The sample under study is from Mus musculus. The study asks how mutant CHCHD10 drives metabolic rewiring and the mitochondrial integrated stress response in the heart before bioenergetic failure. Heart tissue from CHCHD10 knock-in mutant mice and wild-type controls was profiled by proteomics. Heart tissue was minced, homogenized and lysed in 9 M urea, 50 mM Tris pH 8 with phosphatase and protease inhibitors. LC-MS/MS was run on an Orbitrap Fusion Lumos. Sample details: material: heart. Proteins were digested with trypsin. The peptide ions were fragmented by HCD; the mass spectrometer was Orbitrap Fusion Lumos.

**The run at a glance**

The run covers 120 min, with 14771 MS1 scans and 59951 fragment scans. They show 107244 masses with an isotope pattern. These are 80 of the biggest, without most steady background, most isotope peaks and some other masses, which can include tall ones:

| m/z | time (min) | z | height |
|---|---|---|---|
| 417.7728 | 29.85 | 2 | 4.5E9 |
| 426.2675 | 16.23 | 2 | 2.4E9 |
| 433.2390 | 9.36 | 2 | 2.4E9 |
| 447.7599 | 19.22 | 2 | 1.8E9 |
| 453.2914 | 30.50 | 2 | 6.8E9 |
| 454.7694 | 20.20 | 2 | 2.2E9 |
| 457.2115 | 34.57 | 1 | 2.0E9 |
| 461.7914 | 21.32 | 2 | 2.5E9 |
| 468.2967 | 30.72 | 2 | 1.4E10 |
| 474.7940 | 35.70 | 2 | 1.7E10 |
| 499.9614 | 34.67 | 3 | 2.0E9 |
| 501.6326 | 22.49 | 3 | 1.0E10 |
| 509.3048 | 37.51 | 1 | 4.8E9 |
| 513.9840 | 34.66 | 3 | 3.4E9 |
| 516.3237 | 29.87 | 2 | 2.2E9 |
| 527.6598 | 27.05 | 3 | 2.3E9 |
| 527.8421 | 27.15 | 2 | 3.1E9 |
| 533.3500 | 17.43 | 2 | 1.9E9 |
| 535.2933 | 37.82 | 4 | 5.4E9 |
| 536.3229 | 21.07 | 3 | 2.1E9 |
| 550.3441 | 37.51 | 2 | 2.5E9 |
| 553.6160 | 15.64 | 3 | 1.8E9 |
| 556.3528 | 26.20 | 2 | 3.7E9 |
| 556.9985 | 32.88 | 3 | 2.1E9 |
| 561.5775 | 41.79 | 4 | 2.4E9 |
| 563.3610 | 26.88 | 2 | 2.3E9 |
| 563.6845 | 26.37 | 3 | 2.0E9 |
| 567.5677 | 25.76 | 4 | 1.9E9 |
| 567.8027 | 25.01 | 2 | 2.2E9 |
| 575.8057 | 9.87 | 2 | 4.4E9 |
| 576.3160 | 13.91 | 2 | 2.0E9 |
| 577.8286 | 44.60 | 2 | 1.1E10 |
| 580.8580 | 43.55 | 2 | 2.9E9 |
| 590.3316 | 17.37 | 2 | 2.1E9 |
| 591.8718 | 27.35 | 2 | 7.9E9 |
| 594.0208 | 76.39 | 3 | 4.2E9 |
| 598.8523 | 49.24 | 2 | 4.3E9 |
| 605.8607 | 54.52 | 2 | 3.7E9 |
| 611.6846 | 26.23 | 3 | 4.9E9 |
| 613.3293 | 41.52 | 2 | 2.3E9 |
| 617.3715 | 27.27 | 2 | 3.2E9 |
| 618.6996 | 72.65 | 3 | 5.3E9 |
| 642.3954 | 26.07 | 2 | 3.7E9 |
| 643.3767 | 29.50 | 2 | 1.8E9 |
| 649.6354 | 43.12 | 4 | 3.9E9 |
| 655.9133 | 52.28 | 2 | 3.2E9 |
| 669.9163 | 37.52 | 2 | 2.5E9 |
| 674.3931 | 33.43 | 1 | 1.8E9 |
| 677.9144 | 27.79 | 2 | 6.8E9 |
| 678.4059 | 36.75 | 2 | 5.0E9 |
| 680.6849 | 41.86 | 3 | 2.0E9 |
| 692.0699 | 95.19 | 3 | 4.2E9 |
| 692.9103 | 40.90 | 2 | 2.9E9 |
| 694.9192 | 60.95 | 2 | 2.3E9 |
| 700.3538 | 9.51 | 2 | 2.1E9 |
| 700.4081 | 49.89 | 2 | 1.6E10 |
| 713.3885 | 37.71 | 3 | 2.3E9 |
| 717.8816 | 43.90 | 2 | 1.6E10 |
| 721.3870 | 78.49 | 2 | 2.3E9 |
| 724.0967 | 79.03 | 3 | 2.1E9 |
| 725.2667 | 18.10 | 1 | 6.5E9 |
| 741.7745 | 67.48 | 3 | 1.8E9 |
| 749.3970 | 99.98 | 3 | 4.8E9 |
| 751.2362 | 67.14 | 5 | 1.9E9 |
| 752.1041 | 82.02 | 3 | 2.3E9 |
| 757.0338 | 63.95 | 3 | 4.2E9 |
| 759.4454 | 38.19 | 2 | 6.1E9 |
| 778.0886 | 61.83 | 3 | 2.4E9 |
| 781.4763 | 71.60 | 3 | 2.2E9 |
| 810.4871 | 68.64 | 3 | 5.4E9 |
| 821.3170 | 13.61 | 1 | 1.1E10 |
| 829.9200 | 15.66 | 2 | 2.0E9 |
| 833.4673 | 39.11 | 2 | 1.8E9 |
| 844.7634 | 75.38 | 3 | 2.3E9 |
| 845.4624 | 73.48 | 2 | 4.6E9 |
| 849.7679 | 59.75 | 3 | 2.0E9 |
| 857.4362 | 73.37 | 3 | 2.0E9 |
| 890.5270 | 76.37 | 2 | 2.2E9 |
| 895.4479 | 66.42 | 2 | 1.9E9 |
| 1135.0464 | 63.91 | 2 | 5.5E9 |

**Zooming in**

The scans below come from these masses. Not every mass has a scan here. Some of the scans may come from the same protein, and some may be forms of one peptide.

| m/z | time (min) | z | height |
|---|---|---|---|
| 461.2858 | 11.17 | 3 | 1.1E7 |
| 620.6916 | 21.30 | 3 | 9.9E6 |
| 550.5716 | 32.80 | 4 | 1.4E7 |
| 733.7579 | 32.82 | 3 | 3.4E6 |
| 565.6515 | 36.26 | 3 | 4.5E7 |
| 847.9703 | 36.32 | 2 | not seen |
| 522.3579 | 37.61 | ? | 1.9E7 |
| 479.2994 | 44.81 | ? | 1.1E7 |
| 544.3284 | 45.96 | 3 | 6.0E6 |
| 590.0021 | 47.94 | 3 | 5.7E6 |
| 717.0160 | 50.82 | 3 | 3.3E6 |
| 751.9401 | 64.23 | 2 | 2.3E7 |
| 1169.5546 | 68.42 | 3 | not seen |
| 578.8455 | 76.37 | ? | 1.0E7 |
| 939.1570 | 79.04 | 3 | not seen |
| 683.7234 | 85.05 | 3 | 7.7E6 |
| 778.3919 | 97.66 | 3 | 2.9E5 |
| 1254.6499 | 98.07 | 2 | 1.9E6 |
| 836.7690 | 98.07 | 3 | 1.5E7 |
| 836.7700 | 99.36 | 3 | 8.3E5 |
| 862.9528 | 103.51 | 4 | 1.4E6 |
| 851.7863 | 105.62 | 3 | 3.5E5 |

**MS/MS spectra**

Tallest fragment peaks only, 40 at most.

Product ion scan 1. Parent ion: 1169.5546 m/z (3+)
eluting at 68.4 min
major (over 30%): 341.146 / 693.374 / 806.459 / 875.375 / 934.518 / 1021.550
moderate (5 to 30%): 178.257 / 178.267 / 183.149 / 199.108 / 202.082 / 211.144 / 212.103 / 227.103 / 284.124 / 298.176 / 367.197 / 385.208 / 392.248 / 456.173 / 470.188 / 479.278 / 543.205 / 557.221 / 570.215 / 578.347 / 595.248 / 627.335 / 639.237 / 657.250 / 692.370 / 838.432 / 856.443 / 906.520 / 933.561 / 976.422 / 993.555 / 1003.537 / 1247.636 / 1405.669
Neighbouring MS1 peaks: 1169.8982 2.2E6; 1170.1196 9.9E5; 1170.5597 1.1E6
Candidates:
1. [TMTpro]-SSVDIQSPEGGDNSVPLSSIEQTPNEESSNV	90%
Source protein: Glycophorin-A (Gypa, P14220)
Fragment annotation: 183.15 = PL-28 internal, 199.11 = TP internal, 202.08 = NS internal, 211.14 = PL internal, 212.10 = PN internal, 227.10 = PE internal, 284.12 = PEG internal, 298.18 = PLS internal, 341.15 = PNE internal, 385.21 = PLSS internal, 392.25 = b1, 456.17 = PEGGD internal, 470.19 = PNEE internal, 479.28 = b2, 557.22 = PNEES internal, 570.22 = PEGGDN internal, 578.35 = b3, 627.34 = PLSSIE internal, 693.37 = b4, 806.46 = b5, 875.38 = y8, 906.52 = a6, 934.52 = b6, 976.42 = y9, 993.56 = a7, 1003.54 = b7-18, 1021.55 = b7, 1247.64 = b9

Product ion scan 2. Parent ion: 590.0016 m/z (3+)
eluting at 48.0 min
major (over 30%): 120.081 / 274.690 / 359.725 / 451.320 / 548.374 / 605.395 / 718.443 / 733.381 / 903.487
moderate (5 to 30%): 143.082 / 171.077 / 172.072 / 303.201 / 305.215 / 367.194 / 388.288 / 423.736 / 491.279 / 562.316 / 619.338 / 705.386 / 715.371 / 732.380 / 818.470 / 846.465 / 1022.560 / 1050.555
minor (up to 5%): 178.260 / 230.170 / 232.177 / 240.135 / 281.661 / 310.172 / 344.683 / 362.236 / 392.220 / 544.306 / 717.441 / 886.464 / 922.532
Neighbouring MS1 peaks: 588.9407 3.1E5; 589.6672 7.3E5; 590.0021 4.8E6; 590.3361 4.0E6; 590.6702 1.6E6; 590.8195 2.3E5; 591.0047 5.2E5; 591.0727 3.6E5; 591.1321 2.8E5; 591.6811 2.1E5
Candidates:
1. [TMTpro]-GEAGNIGFP[Oxidation]GPK[TMTpro]	90%
Source protein: Collagen alpha-2(I) chain (Col1a2, Q01149)
Fragment annotation: 120.08 = Imm-F, 143.08 = P[Oxidation]G-28 internal, 171.08 = P[Oxidation]G internal, 172.07 = GN internal, 274.69 = y2(2+), 303.20 = y3(2+), 305.22 = intact tag, 359.73 = y4(2+), 362.24 = b1, 451.32 = y1, 491.28 = b2, 544.31 = b3-18, 548.37 = y2, 562.32 = b3, 605.40 = y3, 619.34 = b4, 705.39 = a5, 715.37 = b5-18, 718.44 = y4, 733.38 = b5, 818.47 = a6, 846.47 = b6, 886.46 = b7-17, 903.49 = b7, 922.53 = y6, 1022.56 = a8, 1050.56 = b8

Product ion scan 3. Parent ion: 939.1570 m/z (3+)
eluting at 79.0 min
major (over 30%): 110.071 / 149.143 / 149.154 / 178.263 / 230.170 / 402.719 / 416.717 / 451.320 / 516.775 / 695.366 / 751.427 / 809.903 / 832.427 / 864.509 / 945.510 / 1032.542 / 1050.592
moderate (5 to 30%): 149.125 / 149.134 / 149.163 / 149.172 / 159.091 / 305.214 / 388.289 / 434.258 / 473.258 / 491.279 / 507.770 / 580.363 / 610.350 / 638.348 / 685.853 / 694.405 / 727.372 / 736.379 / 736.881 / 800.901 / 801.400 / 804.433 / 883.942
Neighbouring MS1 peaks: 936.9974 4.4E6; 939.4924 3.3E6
Candidates:
1. [TMTpro]-EGFGHLSPTGTTEFWLGNEK[TMTpro]	99%
Source protein: Fibrinogen gamma chain (Fgg, Q8VCM7)
Fragment annotation: 110.07 = Imm-H, 159.09 = Imm-W, 305.21 = intact tag, 416.72 = b5(2+), 434.26 = b1, 451.32 = y1, 473.26 = b6(2+), 491.28 = b2, 507.77 = b7-18(2+), 516.78 = b7(2+), 580.36 = y2, 610.35 = a3, 638.35 = b3, 685.85 = b11-18(2+), 694.41 = y3, 695.37 = b4, 736.38 = b12-18(2+), 736.88 = b12-18(2+) isotope, 751.43 = y4, 800.90 = b13-18(2+), 801.40 = b13-18(2+) isotope, 804.43 = a5, 809.90 = b13(2+), 832.43 = b5, 864.51 = y5, 883.94 = y13-17(2+), 945.51 = b6, 1032.54 = b7, 1050.59 = y6

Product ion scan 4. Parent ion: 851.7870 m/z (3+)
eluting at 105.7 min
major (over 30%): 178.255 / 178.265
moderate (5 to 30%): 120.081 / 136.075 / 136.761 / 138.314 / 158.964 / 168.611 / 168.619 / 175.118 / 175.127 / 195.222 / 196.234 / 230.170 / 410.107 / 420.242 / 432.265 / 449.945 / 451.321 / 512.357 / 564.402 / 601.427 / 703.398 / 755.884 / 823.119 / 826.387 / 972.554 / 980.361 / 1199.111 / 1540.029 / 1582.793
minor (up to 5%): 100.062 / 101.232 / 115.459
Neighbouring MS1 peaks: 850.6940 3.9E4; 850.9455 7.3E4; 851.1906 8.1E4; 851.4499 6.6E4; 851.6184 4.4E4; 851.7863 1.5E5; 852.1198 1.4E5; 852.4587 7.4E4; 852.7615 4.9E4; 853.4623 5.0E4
Candidates: no confident match

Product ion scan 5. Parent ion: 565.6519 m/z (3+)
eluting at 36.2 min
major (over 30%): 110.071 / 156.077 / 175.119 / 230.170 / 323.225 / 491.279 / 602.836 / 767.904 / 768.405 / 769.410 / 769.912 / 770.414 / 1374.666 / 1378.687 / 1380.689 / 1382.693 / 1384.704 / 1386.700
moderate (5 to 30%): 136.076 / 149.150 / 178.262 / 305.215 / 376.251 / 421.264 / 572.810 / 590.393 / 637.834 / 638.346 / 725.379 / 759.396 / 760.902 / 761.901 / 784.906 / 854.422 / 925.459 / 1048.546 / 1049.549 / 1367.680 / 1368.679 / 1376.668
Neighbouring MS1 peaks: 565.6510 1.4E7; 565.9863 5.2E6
Candidates:
1. [TMTpro]-ADFSEAYK[TMTpro]R	99%
Source protein: 2',3'-cyclic-nucleotide 3'-phosphodiesterase (Cnp, P16330)
Fragment annotation: 136.08 = Imm-Y, 175.12 = y1, 305.22 = intact tag, 376.25 = b1, 421.26 = y4(2+), 491.28 = b2, 590.39 = y2-17, 602.84 = y7(2+), 638.35 = b3, 725.38 = b4, 854.42 = b5, 925.46 = b6

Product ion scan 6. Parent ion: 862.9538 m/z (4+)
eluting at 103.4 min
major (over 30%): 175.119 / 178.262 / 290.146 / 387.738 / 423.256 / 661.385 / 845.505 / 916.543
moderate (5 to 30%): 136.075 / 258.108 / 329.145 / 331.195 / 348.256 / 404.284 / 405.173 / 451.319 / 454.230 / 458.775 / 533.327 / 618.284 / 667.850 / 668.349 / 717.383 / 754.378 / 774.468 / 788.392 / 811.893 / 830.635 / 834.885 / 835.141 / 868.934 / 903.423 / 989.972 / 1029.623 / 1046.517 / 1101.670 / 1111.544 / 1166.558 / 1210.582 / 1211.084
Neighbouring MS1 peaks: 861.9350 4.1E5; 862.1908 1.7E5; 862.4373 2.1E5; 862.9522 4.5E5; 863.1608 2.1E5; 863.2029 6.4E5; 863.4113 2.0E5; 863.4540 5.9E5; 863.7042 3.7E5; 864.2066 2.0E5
Candidates: no confident match

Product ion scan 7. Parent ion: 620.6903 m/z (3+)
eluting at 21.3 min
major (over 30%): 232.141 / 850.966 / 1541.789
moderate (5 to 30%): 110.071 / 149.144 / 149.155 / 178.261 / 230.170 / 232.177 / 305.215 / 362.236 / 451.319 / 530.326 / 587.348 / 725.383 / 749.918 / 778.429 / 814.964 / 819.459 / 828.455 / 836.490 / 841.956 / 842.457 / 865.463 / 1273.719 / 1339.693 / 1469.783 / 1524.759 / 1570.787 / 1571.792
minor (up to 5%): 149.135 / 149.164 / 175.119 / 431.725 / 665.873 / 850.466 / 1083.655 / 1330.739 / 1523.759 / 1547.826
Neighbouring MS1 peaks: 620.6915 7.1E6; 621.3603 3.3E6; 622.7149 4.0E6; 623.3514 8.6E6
Candidates:
1. [TMTpro]-GPAGPSGPVGK[TMTpro]DGR	99%
Source protein: Collagen alpha-2(I) chain (Col1a2, Q01149)
Fragment annotation: 175.12 = y1, 232.14 = y2, 305.22 = intact tag, 362.24 = b1, 530.33 = b3, 587.35 = b4, 665.87 = y11(2+), 749.92 = y13(2+), 814.96 = b12(2+), 819.46 = y5-17, 828.46 = b7, 836.49 = y5, 1273.72 = y10, 1330.74 = y11

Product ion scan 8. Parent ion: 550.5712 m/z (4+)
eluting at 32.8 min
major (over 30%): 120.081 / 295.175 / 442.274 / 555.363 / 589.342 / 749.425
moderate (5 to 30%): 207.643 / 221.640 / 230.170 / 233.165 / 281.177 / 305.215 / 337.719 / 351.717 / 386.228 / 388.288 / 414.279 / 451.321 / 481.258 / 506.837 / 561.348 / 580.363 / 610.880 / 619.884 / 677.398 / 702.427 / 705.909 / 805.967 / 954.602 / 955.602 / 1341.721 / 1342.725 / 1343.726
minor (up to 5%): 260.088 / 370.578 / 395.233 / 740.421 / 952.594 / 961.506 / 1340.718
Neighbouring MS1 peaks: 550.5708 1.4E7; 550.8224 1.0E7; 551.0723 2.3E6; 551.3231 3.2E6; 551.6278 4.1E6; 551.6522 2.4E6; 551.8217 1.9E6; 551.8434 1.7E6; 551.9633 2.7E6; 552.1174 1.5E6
Candidates:
1. [TMTpro]-HFISGDEPK[TMTpro]EK[TMTpro]	99%
Source protein: 2',3'-cyclic-nucleotide 3'-phosphodiesterase (Cnp, P16330)
Fragment annotation: 120.08 = Imm-F, 221.64 = b1(2+), 260.09 = SGD internal, 295.18 = b2(2+), 305.22 = intact tag, 351.72 = b3(2+), 370.58 = y4(3+), 386.23 = b4-18(2+), 395.23 = b4(2+), 414.28 = a1, 442.27 = b1, 451.32 = y1, 481.26 = b6(2+), 506.84 = y3(2+), 555.36 = y4(2+), 561.35 = a2, 580.36 = y2, 589.34 = b2, 610.88 = y5-18(2+), 619.88 = y5(2+), 677.40 = y6(2+), 702.43 = b3, 705.91 = y7(2+), 740.42 = y8-18(2+), 749.43 = y8(2+), 805.97 = y9(2+), 961.51 = b6

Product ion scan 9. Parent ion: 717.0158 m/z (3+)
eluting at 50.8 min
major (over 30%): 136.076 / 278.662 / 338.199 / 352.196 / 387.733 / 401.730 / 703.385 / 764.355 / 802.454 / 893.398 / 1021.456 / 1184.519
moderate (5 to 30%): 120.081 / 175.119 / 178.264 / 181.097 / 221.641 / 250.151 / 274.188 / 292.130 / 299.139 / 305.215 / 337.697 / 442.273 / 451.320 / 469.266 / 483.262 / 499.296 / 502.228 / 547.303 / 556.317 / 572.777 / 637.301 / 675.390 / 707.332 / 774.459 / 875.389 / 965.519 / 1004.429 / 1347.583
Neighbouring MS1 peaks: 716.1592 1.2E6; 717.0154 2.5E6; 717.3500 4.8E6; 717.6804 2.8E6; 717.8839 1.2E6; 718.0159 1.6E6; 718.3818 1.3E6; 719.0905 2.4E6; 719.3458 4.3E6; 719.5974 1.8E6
Candidates:
1. [TMTpro]-HGGFVYYQEGC[Carbamidomethyl]C[Carbamidomethyl]LVR	99%
Source protein: Prolyl endopeptidase-like (Prepl, Q8C167)
Fragment annotation: 120.08 = Imm-F, 136.08 = Imm-Y, 175.12 = y1, 221.64 = b1(2+), 250.15 = b2(2+), 274.19 = y2, 278.66 = b3(2+), 292.13 = YQ internal, 305.22 = intact tag, 352.20 = b4(2+), 401.73 = b5(2+), 442.27 = b1, 483.26 = b6(2+), 499.30 = b2, 502.23 = y8-18(2+), 547.30 = y4, 556.32 = b3, 675.39 = a4, 703.39 = b4, 707.33 = y5, 764.36 = y6, 774.46 = a5, 802.45 = b5, 875.39 = y7-18, 893.40 = y7, 965.52 = b6, 1004.43 = y8-17, 1021.46 = y8, 1184.52 = y9, 1347.58 = y10

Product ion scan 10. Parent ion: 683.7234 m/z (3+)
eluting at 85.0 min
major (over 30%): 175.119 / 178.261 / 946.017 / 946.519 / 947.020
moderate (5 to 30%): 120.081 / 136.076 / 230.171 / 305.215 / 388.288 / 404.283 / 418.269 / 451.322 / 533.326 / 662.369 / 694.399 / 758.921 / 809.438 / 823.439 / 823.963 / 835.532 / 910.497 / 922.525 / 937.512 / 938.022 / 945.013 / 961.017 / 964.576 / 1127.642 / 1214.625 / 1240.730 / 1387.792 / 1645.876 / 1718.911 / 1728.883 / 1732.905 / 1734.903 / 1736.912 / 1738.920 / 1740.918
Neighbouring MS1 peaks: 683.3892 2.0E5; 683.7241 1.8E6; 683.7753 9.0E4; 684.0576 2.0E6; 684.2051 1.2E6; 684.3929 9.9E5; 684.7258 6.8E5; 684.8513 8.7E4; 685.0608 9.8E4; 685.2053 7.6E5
Candidates:
1. [TMTpro]-VEEFLYEK[TMTpro]LDR	99%
Source protein: Endophilin-B2 (Sh3glb2, Q8R3V5)
Fragment annotation: 120.08 = Imm-F, 136.08 = Imm-Y, 175.12 = y1, 305.22 = intact tag, 404.28 = b1, 418.27 = y4(2+), 533.33 = b2, 662.37 = b3, 694.40 = y8(2+), 758.92 = y9(2+), 809.44 = b4, 823.44 = y10(2+), 823.96 = b8(2+), 835.53 = y4, 922.53 = b5, 938.02 = b10(2+), 964.58 = y5, 1127.64 = y6, 1214.63 = b7, 1240.73 = y7, 1387.79 = y8, 1645.88 = y10

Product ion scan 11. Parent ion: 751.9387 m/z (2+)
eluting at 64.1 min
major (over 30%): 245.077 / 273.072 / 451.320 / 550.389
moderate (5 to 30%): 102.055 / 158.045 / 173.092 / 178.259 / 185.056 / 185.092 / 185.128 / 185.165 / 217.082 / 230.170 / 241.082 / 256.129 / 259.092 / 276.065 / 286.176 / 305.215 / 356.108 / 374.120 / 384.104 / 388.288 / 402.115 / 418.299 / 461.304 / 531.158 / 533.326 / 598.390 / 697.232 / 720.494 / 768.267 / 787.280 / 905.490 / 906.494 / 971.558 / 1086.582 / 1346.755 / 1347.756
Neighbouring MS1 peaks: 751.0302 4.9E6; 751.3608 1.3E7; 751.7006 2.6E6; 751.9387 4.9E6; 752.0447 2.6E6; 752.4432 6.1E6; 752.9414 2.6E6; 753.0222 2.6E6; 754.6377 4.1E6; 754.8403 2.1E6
Candidates:
1. [TMTpro]-IDGSLDFK[TMTpro]	99%
Source protein: Fibrinogen gamma chain (Fgg, Q8VCM7)
Fragment annotation: 305.22 = intact tag, 418.30 = b1, 451.32 = y1, 533.33 = b2, 598.39 = y2, 905.49 = b6, 906.49 = b6 isotope

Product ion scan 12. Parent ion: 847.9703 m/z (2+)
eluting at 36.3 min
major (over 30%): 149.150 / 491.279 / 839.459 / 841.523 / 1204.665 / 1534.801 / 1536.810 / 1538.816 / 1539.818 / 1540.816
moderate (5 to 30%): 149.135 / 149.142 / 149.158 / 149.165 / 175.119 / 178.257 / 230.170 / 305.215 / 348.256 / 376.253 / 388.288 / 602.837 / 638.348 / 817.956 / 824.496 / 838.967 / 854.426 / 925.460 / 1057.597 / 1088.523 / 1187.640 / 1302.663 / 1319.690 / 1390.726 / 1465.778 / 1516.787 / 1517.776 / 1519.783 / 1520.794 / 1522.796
Same neutral mass as scan 5, in a different charge state and at about the same time. Recurring here: that scan's b1, b2, b3, b5, b6, y1 and y7(2+).
Candidates:
1. [TMTpro]-ADFSEAYK[TMTpro]R	99%
Source protein: 2',3'-cyclic-nucleotide 3'-phosphodiesterase (Cnp, P16330)
Fragment annotation: 175.12 = y1, 305.22 = intact tag, 348.26 = a1, 376.25 = b1, 491.28 = b2, 602.84 = y7(2+), 638.35 = b3, 824.50 = y4-17, 838.97 = p-18(2+), 839.46 = p-17(2+), 841.52 = y4, 854.43 = b5, 925.46 = b6, 1057.60 = y6, 1088.52 = b7, 1187.64 = y7-17, 1204.67 = y7, 1302.66 = y8-17, 1319.69 = y8

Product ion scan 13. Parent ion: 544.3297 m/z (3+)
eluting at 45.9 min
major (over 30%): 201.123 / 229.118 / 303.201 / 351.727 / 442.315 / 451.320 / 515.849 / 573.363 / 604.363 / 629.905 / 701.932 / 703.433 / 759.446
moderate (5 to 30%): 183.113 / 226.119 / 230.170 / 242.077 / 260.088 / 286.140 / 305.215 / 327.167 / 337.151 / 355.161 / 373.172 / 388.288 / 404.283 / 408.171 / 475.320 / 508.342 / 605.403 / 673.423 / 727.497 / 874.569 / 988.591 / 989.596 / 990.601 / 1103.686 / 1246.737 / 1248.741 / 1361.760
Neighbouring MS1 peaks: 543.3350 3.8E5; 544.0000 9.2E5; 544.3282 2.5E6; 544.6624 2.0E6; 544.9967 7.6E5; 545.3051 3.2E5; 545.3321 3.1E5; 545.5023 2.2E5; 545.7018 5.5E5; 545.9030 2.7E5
Candidates:
1. IDGSLDFK[TMTpro]K[TMTpro]	99%
Source protein: Fibrinogen gamma chain (Fgg, Q8VCM7)
Fragment annotation: 201.12 = a2, 229.12 = b2, 242.08 = DGS-18 internal, 260.09 = DGS internal, 286.14 = b3, 305.22 = intact tag, 355.16 = b4-18, 373.17 = b4, 442.32 = y2(2+), 451.32 = y1, 515.85 = y3(2+), 573.36 = y4(2+), 629.91 = y5(2+), 673.42 = y6(2+), 701.93 = y7(2+), 759.45 = y8(2+)

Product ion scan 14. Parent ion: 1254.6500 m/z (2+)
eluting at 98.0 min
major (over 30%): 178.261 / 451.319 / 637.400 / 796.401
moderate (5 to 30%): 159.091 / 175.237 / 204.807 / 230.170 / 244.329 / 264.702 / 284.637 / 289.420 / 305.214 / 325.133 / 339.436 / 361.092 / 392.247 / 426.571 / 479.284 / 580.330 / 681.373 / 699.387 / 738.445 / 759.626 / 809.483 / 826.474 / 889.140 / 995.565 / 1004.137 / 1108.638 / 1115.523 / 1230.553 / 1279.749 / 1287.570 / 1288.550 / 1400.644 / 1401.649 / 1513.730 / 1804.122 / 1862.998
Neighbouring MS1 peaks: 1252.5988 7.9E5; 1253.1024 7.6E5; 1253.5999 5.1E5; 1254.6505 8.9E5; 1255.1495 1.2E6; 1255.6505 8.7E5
Candidates:
1. [TMTpro]-SSTTN[Deamidated]GFDDGIIWATWK[TMTpro]	99%
Source protein: Fibrinogen gamma chain (Fgg, Q8VCM7)
Fragment annotation: 159.09 = Imm-W, 305.21 = intact tag, 392.25 = b1, 451.32 = y1, 479.28 = b2, 580.33 = b3, 637.40 = y2, 681.37 = b4, 738.45 = y3, 796.40 = b5, 809.48 = y4, 995.57 = y5, 1108.64 = y6, 1115.52 = b8, 1230.55 = b9, 1287.57 = b10, 1400.64 = b11, 1401.65 = b11 isotope, 1513.73 = b12

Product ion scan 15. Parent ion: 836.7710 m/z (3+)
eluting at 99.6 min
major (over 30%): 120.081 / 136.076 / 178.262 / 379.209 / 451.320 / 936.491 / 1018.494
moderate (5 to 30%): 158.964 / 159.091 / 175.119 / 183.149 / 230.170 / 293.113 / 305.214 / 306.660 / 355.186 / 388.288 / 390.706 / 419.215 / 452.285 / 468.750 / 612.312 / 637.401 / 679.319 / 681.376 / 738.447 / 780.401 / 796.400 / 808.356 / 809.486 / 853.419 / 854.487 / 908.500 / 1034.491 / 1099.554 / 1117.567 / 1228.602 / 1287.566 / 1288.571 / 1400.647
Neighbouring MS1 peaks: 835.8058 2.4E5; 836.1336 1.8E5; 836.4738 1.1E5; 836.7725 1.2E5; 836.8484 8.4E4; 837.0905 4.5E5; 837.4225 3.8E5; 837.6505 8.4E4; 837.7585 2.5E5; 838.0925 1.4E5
Same neutral mass as scan 14, at another charge, but 2 min later. Recurring here: scan 14's b4, b5, b10, b11, y1, y2, y3 and y4.
Candidates:
1. [TMTpro]-SSTTN[Deamidated]GFDDGIIWATWK[TMTpro]	99%
Source protein: Fibrinogen gamma chain (Fgg, Q8VCM7)
Fragment annotation: 120.08 = Imm-F, 159.09 = Imm-W, 305.21 = intact tag, 451.32 = y1, 637.40 = y2, 681.38 = b4, 738.45 = y3, 796.40 = b5, 809.49 = y4, 853.42 = b6, 1287.57 = b10, 1288.57 = b10 isotope, 1400.65 = b11

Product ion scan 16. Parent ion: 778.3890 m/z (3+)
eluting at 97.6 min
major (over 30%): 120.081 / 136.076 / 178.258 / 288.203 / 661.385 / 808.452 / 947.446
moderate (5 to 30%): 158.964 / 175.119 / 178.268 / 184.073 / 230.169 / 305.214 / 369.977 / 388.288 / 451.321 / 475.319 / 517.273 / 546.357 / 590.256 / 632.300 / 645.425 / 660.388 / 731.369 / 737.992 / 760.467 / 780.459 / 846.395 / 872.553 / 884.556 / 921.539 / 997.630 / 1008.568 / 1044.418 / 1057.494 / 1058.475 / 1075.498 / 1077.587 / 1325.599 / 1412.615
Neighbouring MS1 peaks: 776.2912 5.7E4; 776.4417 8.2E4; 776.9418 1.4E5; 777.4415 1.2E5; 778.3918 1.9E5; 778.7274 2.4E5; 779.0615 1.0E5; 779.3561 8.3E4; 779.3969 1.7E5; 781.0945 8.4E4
Candidates:
1. [TMTpro]-GIADFLSSYQTDVDNDLR	99%
Source protein: Fibrinogen gamma chain (Fgg, Q8VCM7)
Fragment annotation: 120.08 = Imm-F, 136.08 = Imm-Y, 175.12 = y1, 288.20 = y2, 305.21 = intact tag, 475.32 = b2, 517.27 = y4, 546.36 = b3, 632.30 = y5, 661.39 = b4, 731.37 = y6, 780.46 = a5, 808.45 = b5, 846.40 = y7, 921.54 = b6, 947.45 = y8, 1008.57 = b7, 1057.49 = y9-18, 1058.48 = y9-17, 1075.50 = y9, 1077.59 = b8-18, 1325.60 = y11

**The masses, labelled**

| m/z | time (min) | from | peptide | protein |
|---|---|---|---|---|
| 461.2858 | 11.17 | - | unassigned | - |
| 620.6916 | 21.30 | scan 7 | [TMTpro]-GPAGPSGPVGK[TMTpro]DGR | Col1a2 |
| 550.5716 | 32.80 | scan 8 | [TMTpro]-HFISGDEPK[TMTpro]EK[TMTpro] | Cnp |
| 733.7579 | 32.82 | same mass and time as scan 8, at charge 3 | [TMTpro]-HFISGDEPK[TMTpro]EK[TMTpro] | Cnp |
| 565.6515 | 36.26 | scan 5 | [TMTpro]-ADFSEAYK[TMTpro]R | Cnp |
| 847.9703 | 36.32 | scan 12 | [TMTpro]-ADFSEAYK[TMTpro]R | Cnp |
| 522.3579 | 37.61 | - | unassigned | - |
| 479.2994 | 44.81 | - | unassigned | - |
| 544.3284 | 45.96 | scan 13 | IDGSLDFK[TMTpro]K[TMTpro] | Fgg |
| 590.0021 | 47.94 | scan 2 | [TMTpro]-GEAGNIGFP[Oxidation]GPK[TMTpro] | Col1a2 |
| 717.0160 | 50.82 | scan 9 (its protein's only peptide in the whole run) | [TMTpro]-HGGFVYYQEGC[Carbamidomethyl]C[Carbamidomethyl]LVR | Prepl (rests on one peptide) |
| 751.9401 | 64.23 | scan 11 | [TMTpro]-IDGSLDFK[TMTpro] | Fgg |
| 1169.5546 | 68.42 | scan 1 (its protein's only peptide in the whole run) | [TMTpro]-SSVDIQSPEGGDNSVPLSSIEQTPNEESSNV | Gypa (rests on one peptide) |
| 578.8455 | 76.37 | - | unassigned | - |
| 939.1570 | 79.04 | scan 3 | [TMTpro]-EGFGHLSPTGTTEFWLGNEK[TMTpro] | Fgg |
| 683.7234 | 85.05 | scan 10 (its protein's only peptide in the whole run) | [TMTpro]-VEEFLYEK[TMTpro]LDR | Sh3glb2 (rests on one peptide) |
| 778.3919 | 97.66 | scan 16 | [TMTpro]-GIADFLSSYQTDVDNDLR | Fgg |
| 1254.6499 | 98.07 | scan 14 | [TMTpro]-SSTTN[Deamidated]GFDDGIIWATWK[TMTpro] | Fgg |
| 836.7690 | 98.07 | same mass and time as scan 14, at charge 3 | [TMTpro]-SSTTN[Deamidated]GFDDGIIWATWK[TMTpro] | Fgg |
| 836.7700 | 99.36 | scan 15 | [TMTpro]-SSTTN[Deamidated]GFDDGIIWATWK[TMTpro] | Fgg |
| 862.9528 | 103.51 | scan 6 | unassigned | - |
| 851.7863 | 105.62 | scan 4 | unassigned | - |

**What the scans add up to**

- Scans 2 and 7: 2 peptides of Collagen alpha-2(I) chain (Col1a2, Q01149). These scans cover residues 493-504 and 1060-1073 of its 1372 residues.
- Scans 3, 11, 13, 14, 15 and 16: 5 peptides of Fibrinogen gamma chain (Fgg, Q8VCM7). These scans cover residues 49-66, 223-231, 238-257 and 382-398 of its 436 residues.
- Scans 5, 8 and 12: 2 peptides of 2',3'-cyclic-nucleotide 3'-phosphodiesterase (Cnp, P16330). These scans cover residues 94-102 and 224-234 of its 420 residues.